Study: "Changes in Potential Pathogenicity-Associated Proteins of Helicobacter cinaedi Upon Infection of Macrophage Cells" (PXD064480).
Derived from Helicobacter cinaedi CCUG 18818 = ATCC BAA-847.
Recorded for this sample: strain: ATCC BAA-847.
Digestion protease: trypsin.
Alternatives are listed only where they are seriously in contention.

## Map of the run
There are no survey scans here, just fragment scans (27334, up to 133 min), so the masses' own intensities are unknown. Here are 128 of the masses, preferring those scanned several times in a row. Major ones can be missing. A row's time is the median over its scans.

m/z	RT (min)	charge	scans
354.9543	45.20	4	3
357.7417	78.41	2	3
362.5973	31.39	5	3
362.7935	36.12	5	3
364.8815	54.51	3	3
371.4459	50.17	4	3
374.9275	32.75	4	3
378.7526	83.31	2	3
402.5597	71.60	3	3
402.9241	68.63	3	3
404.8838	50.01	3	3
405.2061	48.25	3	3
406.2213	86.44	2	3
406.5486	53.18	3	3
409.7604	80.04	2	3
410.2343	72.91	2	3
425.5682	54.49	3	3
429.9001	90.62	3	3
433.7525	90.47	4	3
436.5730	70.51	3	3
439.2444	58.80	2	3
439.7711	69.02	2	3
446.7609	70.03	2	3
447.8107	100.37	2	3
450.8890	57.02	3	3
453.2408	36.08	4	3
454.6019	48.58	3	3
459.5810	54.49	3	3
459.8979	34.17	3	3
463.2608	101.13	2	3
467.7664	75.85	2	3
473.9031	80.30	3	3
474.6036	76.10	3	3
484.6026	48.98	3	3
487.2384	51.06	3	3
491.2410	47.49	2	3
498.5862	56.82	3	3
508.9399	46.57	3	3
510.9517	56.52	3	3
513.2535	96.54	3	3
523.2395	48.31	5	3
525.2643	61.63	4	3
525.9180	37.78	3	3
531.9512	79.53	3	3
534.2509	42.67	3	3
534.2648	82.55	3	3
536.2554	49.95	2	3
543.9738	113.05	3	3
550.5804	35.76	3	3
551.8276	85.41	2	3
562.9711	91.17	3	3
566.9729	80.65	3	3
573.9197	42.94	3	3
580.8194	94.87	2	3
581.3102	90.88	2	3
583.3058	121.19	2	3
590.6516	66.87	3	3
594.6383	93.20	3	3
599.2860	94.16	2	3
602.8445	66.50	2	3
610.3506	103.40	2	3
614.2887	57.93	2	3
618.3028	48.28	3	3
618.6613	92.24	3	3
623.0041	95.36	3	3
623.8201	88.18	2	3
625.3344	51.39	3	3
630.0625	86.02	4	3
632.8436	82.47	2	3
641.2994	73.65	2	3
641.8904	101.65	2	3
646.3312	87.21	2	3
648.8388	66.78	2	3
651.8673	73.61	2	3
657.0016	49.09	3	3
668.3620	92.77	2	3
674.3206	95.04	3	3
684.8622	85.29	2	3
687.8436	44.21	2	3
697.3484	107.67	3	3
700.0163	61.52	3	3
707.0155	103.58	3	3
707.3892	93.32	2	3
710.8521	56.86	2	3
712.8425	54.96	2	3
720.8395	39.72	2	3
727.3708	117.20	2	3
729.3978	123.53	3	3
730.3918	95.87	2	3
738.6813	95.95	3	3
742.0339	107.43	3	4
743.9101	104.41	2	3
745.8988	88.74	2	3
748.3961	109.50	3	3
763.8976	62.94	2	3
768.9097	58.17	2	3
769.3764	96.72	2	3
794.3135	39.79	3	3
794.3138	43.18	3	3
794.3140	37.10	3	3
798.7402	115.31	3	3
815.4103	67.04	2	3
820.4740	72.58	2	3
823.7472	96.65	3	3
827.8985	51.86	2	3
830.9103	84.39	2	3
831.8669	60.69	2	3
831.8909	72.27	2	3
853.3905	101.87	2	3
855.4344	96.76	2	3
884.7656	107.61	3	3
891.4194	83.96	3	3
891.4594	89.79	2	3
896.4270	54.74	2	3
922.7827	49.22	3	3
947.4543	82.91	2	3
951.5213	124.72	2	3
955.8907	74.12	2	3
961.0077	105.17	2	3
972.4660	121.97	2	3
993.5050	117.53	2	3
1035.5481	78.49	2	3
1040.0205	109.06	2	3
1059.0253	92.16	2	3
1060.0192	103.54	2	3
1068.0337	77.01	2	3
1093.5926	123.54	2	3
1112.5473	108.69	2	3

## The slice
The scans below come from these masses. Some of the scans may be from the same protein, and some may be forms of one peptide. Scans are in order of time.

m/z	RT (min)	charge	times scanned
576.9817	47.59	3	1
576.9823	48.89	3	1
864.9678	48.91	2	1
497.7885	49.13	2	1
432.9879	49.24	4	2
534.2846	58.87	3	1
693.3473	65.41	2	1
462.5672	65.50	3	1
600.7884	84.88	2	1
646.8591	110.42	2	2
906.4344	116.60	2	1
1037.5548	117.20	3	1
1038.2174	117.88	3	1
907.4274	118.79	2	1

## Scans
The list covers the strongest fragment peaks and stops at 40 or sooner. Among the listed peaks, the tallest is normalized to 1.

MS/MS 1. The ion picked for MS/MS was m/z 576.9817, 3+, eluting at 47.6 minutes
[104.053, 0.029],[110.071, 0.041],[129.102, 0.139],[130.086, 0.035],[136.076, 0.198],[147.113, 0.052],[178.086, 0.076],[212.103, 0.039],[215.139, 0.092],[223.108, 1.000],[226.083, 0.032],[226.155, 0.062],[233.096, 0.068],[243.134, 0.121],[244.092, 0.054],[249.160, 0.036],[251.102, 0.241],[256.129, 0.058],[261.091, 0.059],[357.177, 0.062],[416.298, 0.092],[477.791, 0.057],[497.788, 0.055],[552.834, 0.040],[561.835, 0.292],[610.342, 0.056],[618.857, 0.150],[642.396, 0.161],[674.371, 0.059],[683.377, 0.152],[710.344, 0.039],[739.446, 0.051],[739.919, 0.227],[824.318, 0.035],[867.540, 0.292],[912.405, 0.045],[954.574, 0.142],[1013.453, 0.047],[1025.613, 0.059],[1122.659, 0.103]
Peak annotations: none made
Best hit: none found

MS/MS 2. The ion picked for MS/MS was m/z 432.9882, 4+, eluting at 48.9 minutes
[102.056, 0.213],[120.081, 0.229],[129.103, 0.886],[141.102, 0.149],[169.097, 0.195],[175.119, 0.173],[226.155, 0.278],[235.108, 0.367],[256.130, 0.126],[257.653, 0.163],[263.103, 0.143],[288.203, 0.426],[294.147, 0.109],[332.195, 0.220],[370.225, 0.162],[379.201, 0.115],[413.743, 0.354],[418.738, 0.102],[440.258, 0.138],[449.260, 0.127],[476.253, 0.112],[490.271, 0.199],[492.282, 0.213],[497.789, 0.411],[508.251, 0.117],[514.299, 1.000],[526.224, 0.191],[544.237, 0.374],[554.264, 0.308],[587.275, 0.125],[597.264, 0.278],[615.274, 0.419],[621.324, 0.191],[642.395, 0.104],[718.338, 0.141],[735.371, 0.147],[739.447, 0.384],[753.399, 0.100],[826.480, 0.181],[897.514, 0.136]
Peak annotations:
y1 +R 175.119
y2 +L 288.203
y4 +PE 514.299
y4++ 257.653
y5 +K 642.395
y6 +P 739.447
y6++ 370.225
y7 +S 826.480
y7++ 413.743
y8 +A 897.514
y8++ 449.260
y9++ +P 497.789
y9+++ 332.195
b3 +KSY 379.201
b4 +L 492.282
b5 +E 621.324
b6 +N 735.371
y8-H2O++ 440.258
b6-NH3 718.338
int. PA-CO 141.102
int. PA 169.097
int. PK 226.155
int. PAS 256.130
Imm-E 102.056
Best hit: KSYLENPASPKPELR, 0.99
Protein: Biotin sulfoxide reductase (bisC, A0AAI8MPH3)
Probable co-eluting peptide: EREEAVDFAKPYM[+15.9949]K, charge 4, m/z 432.96; its peaks: y2 294.147, b4 544.237, y4 554.264, b5 615.274, y6 753.399

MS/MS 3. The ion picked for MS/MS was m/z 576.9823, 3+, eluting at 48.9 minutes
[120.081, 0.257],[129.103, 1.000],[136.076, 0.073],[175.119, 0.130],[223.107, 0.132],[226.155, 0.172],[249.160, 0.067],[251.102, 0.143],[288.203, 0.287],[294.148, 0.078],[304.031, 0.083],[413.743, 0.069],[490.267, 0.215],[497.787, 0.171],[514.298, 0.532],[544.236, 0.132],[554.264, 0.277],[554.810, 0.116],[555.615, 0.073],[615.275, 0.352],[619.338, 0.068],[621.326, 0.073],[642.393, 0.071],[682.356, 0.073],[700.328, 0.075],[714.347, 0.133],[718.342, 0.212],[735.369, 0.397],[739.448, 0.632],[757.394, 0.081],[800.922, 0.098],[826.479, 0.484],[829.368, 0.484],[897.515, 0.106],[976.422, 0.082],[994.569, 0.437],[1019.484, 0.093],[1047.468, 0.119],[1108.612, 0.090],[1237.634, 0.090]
Same neutral mass as scan 2, in a different charge state and at about the same time. The peaks in common include scan 2's y2, y4, y5, y6, y7, y7++, y8 and y9++.
Peak annotations:
y1 +R 175.119
y2 +L 288.203
y4 +PE 514.298
y5 +K 642.393
y6 +P 739.448
y7 +S 826.479
y7++ 413.743
y8 +A 897.515
y9 +P 994.569
y9++ 497.787
y10 +N 1108.612
y10++ 554.810
y14++ 800.922
b5 621.326
b6 +N 735.369
b6-NH3 718.342
int. SY-CO 223.107
int. PK 226.155
int. SY 251.102
Imm-Y 136.076
Best hit: KSYLENPASPKPELR, 0.99
Protein: Biotin sulfoxide reductase (bisC, A0AAI8MPH3)
Probable co-eluting peptide: EREEAVDFAKPYM[+15.9949]K, charge 3, m/z 576.95; its peaks: y2 294.148, b4 544.236, y4 554.264, b5 615.275, y5 682.356, b6 714.347, b7 829.368, b9 1047.468

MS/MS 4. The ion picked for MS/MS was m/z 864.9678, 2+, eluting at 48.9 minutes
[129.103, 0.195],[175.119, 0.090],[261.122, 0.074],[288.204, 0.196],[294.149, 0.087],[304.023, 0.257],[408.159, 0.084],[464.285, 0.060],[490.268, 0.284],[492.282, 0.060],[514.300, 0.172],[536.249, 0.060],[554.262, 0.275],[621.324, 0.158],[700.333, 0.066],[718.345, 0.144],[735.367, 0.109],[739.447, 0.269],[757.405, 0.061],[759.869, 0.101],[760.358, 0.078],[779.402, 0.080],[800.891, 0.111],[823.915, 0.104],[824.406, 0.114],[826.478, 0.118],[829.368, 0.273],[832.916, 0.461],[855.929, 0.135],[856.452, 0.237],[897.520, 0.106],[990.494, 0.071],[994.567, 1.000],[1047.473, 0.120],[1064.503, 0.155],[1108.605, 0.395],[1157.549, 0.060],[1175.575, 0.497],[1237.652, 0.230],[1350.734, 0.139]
The same neutral mass as scan 2, at another charge and at about the same time. Recurring here: that scan's b5, b6, y1, y2, y4, y6, y7 and y8.
Peak annotations:
y1 +R 175.119
y2 +L 288.204
y4 +PE 514.300
y6 +PK 739.447
y7 +S 826.478
y8 +A 897.520
y9 +P 994.567
y10 +N 1108.605
y11 +E 1237.652
y12 +L 1350.734
y13++ +Y 757.405
b4 492.282
b5 +E 621.324
b6 +N 735.367
b9 +PAS 990.494
b6-NH3 718.345
a4 464.285
prec-NH3++ 856.452
Best hit: KSYLENPASPKPELR, 0.99
Protein: Biotin sulfoxide reductase (bisC, A0AAI8MPH3)
Probable co-eluting peptide: EREEAVDFAKPYM[+15.9949]K, charge 2, m/z 864.92; its peaks: y2 294.149, y4 554.262, b7 829.368, b9 1047.473, b10 1175.575

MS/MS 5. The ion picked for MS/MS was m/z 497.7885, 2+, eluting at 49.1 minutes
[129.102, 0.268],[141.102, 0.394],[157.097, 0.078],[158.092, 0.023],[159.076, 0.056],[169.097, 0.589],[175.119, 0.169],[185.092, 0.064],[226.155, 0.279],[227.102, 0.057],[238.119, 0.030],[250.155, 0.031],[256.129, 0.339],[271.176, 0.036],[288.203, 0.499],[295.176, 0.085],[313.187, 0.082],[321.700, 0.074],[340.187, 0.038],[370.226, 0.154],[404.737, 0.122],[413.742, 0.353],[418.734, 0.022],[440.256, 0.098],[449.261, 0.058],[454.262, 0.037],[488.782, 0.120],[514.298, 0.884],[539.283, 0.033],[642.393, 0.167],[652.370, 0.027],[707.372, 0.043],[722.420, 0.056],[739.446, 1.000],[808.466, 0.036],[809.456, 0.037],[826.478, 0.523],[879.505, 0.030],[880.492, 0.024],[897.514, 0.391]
Compared with scan 4, this peptide measures about 734.36 Da lighter. Recurring here: scan 4's y1, y2, y4, y6, y7 and y8. Moved by the same mass: scan 4's b9 to 256.129 (b3 here).
Peak annotations:
y1 +R 175.119
y2 +L 288.203
y4 +PE 514.298
y5 +K 642.393
y5++ 321.700
y6 +P 739.446
y6++ 370.226
y7 +S 826.478
y7++ 413.742
y8 +A 897.514
y8++ 449.261
b2 +PA 169.097
b3 +S 256.129
b7 707.372
y1-NH3 158.092
y2-NH3 271.176
y5-NH3++ 313.187
y6-NH3 722.420
y7-H2O 808.466
y7-NH3 809.456
y7-H2O++ 404.737
y8-H2O 879.505
y8-NH3 880.492
y8-H2O++ 440.256
b3-H2O 238.119
a2 141.102
prec-H2O++ 488.782
int. SP-CO 157.097
int. AS 159.076
int. SP 185.092
int. PK 226.155
int. PE 227.102
int. PEL 340.187
Best hit: PASPKPELR, 0.99
Protein: Biotin sulfoxide reductase (bisC, A0AAI8MPH3)

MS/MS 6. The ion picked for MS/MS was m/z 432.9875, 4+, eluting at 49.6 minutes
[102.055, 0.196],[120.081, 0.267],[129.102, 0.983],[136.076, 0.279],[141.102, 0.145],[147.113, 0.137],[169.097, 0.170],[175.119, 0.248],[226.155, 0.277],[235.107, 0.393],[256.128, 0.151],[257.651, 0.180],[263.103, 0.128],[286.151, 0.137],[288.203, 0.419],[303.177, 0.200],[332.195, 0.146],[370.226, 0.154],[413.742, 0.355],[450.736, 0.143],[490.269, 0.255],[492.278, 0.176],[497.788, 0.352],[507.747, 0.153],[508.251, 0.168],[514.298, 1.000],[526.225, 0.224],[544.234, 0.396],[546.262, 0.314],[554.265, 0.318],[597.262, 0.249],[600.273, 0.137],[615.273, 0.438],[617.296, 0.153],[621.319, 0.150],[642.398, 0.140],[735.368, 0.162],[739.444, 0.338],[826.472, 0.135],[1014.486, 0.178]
The same neutral mass as scan 4, at another charge. The peaks in common include scan 4's b4, b5, b6, y1, y2, y4, y6 and y7.
Peak annotations:
y1 +R 175.119
y2 +L 288.203
y4 +PE 514.298
y4++ 257.651
y5 +K 642.398
y6 +P 739.444
y6++ 370.226
y7 +S 826.472
y7++ 413.742
y9++ +PA 497.788
y9+++ 332.195
b4 492.278
b5 +E 621.319
b6 +N 735.368
int. PA-CO 141.102
int. PA 169.097
int. PK 226.155
int. PAS 256.128
Imm-E 102.055
Imm-Y 136.076
Best hit: KSYLENPASPKPELR, 0.99
Protein: Biotin sulfoxide reductase (bisC, A0AAI8MPH3)

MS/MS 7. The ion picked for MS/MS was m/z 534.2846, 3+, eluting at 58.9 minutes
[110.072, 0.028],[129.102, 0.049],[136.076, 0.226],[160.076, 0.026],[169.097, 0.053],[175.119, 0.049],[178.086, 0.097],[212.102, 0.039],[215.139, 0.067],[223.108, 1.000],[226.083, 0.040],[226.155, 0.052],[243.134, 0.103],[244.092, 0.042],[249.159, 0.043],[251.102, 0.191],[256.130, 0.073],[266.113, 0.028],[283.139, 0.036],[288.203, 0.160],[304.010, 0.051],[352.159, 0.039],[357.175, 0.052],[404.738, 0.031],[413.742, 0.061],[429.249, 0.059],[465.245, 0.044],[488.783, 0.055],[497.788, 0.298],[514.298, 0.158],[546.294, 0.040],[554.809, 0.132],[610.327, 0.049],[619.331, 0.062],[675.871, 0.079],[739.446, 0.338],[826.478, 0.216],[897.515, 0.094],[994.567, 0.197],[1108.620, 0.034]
Against scan 6, the neutral mass is about 128.09 Da lighter. Shared peaks include that scan's y1, y2, y4, y6, y7, y7++ and y9++.
Peak annotations:
y1 +R 175.119
y2 +L 288.203
y4 +PE 514.298
y6 +PK 739.446
y7 +S 826.478
y7++ 413.742
y8 +A 897.515
y9 +P 994.567
y9++ 497.788
y10 +N 1108.620
y10++ 554.809
y11++ +E 619.331
y12++ +L 675.871
b2 +SY 251.102
y7-H2O++ 404.738
y9-H2O++ 488.783
y10-NH3++ 546.294
y11-H2O++ 610.327
a2 223.108
int. PA 169.097
int. NP 212.102
int. LE-CO 215.139
int. EN-H2O 226.083
int. PK 226.155
int. LE 243.134
int. EN 244.092
int. PAS 256.130
int. NPA 283.139
int. LEN 357.175
Imm-Y 136.076
Best hit: SYLENPASPKPELR, 0.99
Protein: Biotin sulfoxide reductase (bisC, A0AAI8MPH3)

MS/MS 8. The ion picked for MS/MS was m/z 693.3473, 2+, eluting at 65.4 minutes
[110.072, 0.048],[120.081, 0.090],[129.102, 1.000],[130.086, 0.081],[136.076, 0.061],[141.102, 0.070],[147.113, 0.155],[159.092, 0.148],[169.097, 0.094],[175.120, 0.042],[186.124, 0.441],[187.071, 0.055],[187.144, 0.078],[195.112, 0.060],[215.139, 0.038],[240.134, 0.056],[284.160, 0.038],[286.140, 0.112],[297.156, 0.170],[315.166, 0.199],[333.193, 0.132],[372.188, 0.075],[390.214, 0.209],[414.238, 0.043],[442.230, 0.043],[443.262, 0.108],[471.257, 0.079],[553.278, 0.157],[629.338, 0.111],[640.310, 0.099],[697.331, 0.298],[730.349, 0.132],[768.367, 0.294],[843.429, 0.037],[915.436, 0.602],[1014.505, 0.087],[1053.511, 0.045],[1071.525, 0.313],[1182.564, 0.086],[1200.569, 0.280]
Peak annotations:
y1 +K 147.113
y2 +W 333.193
y3 +G 390.214
y4 +Y 553.278
y5 +S 640.310
y6 +G 697.331
y7 +A 768.367
y8 +F 915.436
y9 +V 1014.505
y10 +G 1071.525
y11 +E 1200.569
b2 +GK 186.124
b3 +E 315.166
b4 +G 372.188
b5 +V 471.257
y1-H2O 129.102
y1-NH3 130.086
y11-H2O 1182.564
b2-NH3 169.097
b3-H2O 297.156
a5 443.262
int. EG 187.071
int. EGV 286.140
int. KEGV 414.238
Imm-F 120.081
Imm-Y 136.076
Imm-W 159.092
Best hit: GKEGVFAGSYGWK, 0.99
Protein: Biotin sulfoxide reductase (bisC, A0AAI8MPH3)

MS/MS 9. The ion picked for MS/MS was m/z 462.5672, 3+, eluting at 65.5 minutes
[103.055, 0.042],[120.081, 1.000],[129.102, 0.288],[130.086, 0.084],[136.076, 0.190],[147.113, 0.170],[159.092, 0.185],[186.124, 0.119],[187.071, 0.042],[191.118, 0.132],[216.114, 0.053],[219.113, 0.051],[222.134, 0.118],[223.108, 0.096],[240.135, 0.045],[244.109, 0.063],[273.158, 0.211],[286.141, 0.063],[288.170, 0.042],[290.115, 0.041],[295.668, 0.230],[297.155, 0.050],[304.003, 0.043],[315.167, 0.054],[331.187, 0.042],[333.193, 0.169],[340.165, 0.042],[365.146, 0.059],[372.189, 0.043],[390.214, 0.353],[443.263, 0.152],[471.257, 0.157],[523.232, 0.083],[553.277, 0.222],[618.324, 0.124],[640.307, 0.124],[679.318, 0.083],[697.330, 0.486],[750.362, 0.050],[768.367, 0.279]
Same neutral mass as scan 8, in a different charge state and at about the same time. Shared peaks include scan 8's b5, y1, y2, y3, y4, y5, y6 and y7.
Peak annotations:
y1 +K 147.113
y2 +W 333.193
y3 +G 390.214
y4 +Y 553.277
y5 +S 640.307
y6 +G 697.330
y7 +A 768.367
b2 +GK 186.124
b3 +E 315.167
b4 +G 372.189
b5 +V 471.257
b6 +F 618.324
y1-H2O 129.102
y1-NH3 130.086
y6-H2O 679.318
y6-H2O++ 340.165
y7-H2O 750.362
b3-H2O 297.155
a5 443.263
int. EG 187.071
int. FA-CO 191.118
int. GW-CO 216.114
int. FA 219.113
int. GW 244.109
int. EGV 286.141
int. GSYG 365.146
Imm-F 120.081
Imm-Y 136.076
Imm-W 159.092
Best hit: GKEGVFAGSYGWK, 0.99
Protein: Biotin sulfoxide reductase (bisC, A0AAI8MPH3)

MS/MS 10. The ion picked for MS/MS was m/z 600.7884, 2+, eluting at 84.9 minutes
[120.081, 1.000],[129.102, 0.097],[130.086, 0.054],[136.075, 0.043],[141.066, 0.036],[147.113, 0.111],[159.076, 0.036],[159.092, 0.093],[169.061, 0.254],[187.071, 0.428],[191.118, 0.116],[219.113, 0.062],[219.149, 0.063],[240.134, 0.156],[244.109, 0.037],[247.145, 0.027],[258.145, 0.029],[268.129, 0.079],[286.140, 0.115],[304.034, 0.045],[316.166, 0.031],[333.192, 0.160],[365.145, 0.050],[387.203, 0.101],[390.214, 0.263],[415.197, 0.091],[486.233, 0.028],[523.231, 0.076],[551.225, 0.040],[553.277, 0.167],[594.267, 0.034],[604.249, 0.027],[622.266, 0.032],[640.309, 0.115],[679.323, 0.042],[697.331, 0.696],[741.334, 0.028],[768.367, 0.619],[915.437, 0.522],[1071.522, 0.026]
Compared with scan 9, the neutral mass is about 185.12 Da lighter. The peaks in common include scan 9's y1, y2, y3, y4, y5, y6 and y7. Moved by the same mass: that scan's b4 to 187.071 (b2 here), b5 to 286.140 (b3 here).
Peak annotations:
y1 +K 147.113
y2 +W 333.192
y3 +G 390.214
y4 +Y 553.277
y5 +S 640.309
y6 +G 697.331
y7 +A 768.367
y8 +F 915.437
y10 +GV 1071.522
b2 +EG 187.071
b3 +V 286.140
y1-H2O 129.102
y1-NH3 130.086
y2-NH3 316.166
y6-H2O 679.323
b2-H2O 169.061
b3-H2O 268.129
b4-H2O 415.197
b5-H2O 486.233
a2 159.076
a3 258.145
int. FA-CO 191.118
int. FA 219.113
int. VF-CO 219.149
int. GW 244.109
int. VF 247.145
int. GSYG 365.145
Imm-F 120.081
Imm-Y 136.075
Imm-W 159.092
Best hit: EGVFAGSYGWK, 0.99
Protein: Biotin sulfoxide reductase (bisC, A0AAI8MPH3)

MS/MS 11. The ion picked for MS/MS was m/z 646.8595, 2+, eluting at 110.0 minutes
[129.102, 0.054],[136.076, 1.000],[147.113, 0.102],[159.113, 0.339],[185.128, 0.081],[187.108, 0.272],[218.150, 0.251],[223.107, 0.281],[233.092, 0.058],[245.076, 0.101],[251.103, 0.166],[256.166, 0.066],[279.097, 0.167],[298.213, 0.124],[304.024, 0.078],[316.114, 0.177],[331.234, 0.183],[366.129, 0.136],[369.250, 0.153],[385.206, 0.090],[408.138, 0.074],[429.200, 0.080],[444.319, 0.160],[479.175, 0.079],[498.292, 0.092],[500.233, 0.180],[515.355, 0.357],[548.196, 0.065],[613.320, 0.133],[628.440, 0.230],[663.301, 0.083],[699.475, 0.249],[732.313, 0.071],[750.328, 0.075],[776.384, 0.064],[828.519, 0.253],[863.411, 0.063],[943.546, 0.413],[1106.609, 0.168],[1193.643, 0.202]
Peak annotations:
y1 +K 147.113
y2 +A 218.150
y3 +I 331.234
y4 +L 444.319
y5 +A 515.355
y6 +I 628.440
y7 +A 699.475
y8 +E 828.519
y9 +D 943.546
y10 +Y 1106.609
y11 +S 1193.643
b2 +VS 187.108
y1-H2O 129.102
a2 159.113
int. AI 185.128
int. SY-CO 223.107
int. SY-H2O 233.092
int. DE 245.076
int. SY 251.103
int. AIA 256.166
int. YD 279.097
int. IAL 298.213
int. DEA 316.114
int. SYD 366.129
int. AIAL 369.250
int. EAIA 385.206
int. YDE 408.138
int. DEAI 429.200
int. YDEA 479.175
Imm-Y 136.076
Best hit: VSYDEAIALIAK, 0.99
Protein: Biotin sulfoxide reductase (bisC, A0AAI8MPH3)

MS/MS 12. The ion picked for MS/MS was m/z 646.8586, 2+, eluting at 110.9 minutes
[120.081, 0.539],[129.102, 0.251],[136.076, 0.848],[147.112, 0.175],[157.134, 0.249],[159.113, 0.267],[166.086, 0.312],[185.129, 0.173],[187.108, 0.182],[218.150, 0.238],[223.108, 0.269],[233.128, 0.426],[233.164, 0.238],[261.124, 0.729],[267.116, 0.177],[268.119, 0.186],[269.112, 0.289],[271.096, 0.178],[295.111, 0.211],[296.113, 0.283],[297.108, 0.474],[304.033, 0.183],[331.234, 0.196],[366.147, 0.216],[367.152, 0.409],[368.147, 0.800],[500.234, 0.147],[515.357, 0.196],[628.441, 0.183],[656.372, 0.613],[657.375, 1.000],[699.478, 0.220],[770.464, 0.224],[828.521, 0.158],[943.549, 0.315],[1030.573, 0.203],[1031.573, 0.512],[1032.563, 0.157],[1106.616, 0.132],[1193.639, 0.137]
Same precursor as scan 11. The peaks in common include that scan's y3, y5, y6, y7, y8, y9, y10 and y11.
Peak annotations:
y1 +K 147.112
y2 +A 218.150
y3 +I 331.234
y5 +AL 515.357
y6 +I 628.441
y7 +A 699.478
y8 +E 828.521
y9 +D 943.549
y10 +Y 1106.616
y11 +S 1193.639
b2 +VS 187.108
y1-H2O 129.102
a2 159.113
Imm-Y 136.076
Best hit: VSYDEAIALIAK, 0.99
Protein: Biotin sulfoxide reductase (bisC, A0AAI8MPH3)

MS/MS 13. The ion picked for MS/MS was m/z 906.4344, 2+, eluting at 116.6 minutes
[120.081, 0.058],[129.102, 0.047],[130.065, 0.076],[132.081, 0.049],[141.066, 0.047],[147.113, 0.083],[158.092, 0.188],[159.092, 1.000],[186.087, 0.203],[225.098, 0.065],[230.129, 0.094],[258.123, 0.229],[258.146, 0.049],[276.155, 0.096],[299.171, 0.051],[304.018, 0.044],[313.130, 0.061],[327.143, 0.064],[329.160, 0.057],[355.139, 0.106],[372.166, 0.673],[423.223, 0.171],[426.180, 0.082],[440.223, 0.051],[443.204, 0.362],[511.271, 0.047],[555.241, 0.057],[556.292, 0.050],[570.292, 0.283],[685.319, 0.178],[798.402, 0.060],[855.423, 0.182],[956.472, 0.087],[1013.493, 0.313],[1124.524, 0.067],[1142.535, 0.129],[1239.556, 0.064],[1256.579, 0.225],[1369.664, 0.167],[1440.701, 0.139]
Peak annotations:
y1 +K 147.113
y2 +E 276.155
y3 +F 423.223
y4 +F 570.292
y5 +D 685.319
y6 +L 798.402
y7 +G 855.423
y8 +T 956.472
y9 +G 1013.493
y10 +E 1142.535
y11 +N 1256.579
y12 +L 1369.664
y13 +A 1440.701
b2 +NA 186.087
b3 +W 372.166
b4 +A 443.204
b5 +L 556.292
y1-H2O 129.102
y2-H2O 258.146
y10-H2O 1124.524
y11-NH3 1239.556
b3-NH3 355.139
b4-NH3 426.180
a2 158.092
int. AW-CO 230.129
int. AW 258.123
int. ALN 299.171
int. AWA 329.160
Imm-F 120.081
Imm-W 159.092
Best hit: NAWALNEGTGLDFFEK, 0.99
Protein: Biotin sulfoxide reductase (bisC, A0AAI8MPH3)

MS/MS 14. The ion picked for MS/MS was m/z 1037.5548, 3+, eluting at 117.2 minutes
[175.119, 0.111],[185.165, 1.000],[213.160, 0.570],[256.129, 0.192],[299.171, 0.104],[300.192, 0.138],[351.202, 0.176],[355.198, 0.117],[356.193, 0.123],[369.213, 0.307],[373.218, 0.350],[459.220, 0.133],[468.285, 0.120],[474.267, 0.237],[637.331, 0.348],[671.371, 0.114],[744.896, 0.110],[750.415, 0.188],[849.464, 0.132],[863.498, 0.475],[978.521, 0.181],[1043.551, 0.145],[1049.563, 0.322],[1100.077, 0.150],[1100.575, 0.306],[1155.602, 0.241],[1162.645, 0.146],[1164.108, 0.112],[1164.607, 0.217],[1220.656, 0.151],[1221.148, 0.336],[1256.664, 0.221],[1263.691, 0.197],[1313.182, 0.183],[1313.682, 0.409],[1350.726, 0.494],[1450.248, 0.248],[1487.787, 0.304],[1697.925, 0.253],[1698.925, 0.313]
Peak annotations:
y1 +R 175.119
y3 +PT 373.218
y4 +T 474.267
y5 +Y 637.331
y6 +I 750.415
y7 +L 863.498
y8 +D 978.521
y9 +A 1049.563
y10 +I 1162.645
y11 +T 1263.691
y12 +S 1350.726
y13 +H 1487.787
y15 +PL 1697.925
y15++ 849.464
y20++ 1100.077
y21++ +Q 1164.108
y24++ +NAL 1313.182
b2 +VI 213.160
b3 +S 300.192
b7 671.371
y3-NH3 356.193
b4-H2O 369.213
b5-H2O 468.285
a2 185.165
int. NAL 299.171
y20++ isotope 1100.575
y21++ isotope 1164.607
y24++ isotope 1313.682
y15 isotope 1698.925
Best hit: VISSVNALQNSVSNPLHSTIADLIYTPTR, 0.99
Protein: Biotin sulfoxide reductase (bisC, A0AAI8MPH3)

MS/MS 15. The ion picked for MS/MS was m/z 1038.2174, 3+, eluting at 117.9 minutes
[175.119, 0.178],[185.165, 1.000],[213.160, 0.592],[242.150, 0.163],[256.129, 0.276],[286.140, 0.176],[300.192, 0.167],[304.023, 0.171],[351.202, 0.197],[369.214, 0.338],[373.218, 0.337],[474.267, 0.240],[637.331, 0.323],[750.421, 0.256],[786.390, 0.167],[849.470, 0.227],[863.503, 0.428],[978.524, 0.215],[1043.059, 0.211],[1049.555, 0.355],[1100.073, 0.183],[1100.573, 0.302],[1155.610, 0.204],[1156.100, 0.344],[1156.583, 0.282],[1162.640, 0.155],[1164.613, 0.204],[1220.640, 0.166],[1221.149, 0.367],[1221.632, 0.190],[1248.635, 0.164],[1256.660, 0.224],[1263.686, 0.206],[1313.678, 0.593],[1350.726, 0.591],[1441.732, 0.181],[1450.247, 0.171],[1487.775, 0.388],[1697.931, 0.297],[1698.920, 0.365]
Peak annotations:
y1 +R 175.119
y3 +PT 373.218
y4 +T 474.267
y5 +Y 637.331
y6 +I 750.421
y7 +L 863.503
y8 +D 978.524
y9 +A 1049.555
y10 +I 1162.640
y11 +T 1263.686
y12 +S 1350.726
y13 +H 1487.775
y15 +PL 1697.931
y15++ 849.470
y19++ 1043.059
y20++ +N[+0.9840] 1100.573
y21++ +Q 1164.613
y22++ +L 1221.149
y23++ +A 1256.660
y24++ +N 1313.678
y27++ +SSV 1450.247
b2 +VI 213.160
b3 +S 300.192
y21-H2O++ 1155.610
y21-NH3++ 1156.100
y27-NH3++ 1441.732
b4-H2O 369.214
a2 185.165
int. LQ 242.150
Best hit: VISSVNALQN[+0.9840]SVSNPLHSTIADLIYTPTR isolated at M+1, 0.50; alternatively VISSVNALQ[+0.9840]NSVSNPLHSTIADLIYTPTR isolated at M+1, 0.25; alternatively VISSVNALQNSVSN[+0.9840]PLHSTIADLIYTPTR isolated at M+1, 0.05
Protein: Biotin sulfoxide reductase (bisC, A0AAI8MPH3)

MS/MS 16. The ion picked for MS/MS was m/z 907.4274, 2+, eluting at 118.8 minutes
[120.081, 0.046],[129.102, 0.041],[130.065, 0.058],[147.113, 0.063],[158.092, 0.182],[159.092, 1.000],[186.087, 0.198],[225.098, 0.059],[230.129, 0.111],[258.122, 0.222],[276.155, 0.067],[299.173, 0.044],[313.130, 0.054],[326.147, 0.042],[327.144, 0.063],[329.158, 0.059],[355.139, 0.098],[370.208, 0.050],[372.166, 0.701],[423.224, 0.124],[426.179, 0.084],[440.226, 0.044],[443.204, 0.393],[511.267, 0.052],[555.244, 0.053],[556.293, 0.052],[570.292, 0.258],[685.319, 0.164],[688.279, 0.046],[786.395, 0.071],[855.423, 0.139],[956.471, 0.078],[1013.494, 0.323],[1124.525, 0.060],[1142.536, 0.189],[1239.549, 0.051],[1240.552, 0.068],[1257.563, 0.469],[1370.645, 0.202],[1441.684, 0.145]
Peak annotations:
y1 +K 147.113
y2 +E 276.155
y3 +F 423.224
y4 +F 570.292
y5 +D 685.319
y7 +GL 855.423
y8 +T 956.471
y9 +G 1013.494
y10 +E 1142.536
y11 +N[+0.9840] 1257.563
y12 +L 1370.645
y13 +A 1441.684
b2 +NA 186.087
b3 +W 372.166
b4 +A 443.204
b5 +L 556.293
y1-H2O 129.102
y10-H2O 1124.525
y11-H2O 1239.549
b3-NH3 355.139
b4-NH3 426.179
a2 158.092
int. AW-CO 230.129
int. AW 258.122
Imm-F 120.081
Imm-W 159.092
y11-H2O isotope 1240.552
Best hit: NAWALN[+0.9840]EGTGLDFFEK isolated at M+1, 0.90
Protein: Biotin sulfoxide reductase (bisC, A0AAI8MPH3)

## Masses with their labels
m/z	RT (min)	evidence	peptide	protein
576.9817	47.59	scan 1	unknown	-
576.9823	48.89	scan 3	KSYLENPASPKPELR	bisC
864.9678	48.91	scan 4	KSYLENPASPKPELR	bisC
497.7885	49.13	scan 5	PASPKPELR	bisC
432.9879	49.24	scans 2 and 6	KSYLENPASPKPELR	bisC
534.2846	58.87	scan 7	SYLENPASPKPELR	bisC
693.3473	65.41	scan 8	GKEGVFAGSYGWK	bisC
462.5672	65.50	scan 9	GKEGVFAGSYGWK	bisC
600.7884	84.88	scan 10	EGVFAGSYGWK	bisC
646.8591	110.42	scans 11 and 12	VSYDEAIALIAK	bisC
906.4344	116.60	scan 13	NAWALNEGTGLDFFEK	bisC
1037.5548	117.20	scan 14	VISSVNALQNSVSNPLHSTIADLIYTPTR	bisC
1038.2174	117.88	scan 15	VISSVNALQN[+0.9840]SVSNPLHSTIADLIYTPTR isolated at M+1 (uncertain)	bisC
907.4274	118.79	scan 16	NAWALN[+0.9840]EGTGLDFFEK isolated at M+1	bisC

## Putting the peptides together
- Scans 2, 3, 4, 5, 6, 7, 8, 9, 10, 11, 12, 13, 14, 15 and 16: 8 peptides of Biotin sulfoxide reductase (bisC, A0AAI8MPH3). These scans cover residues 72-100, 108-122, 130-141, 151-163 and 240-255 of its 828 residues.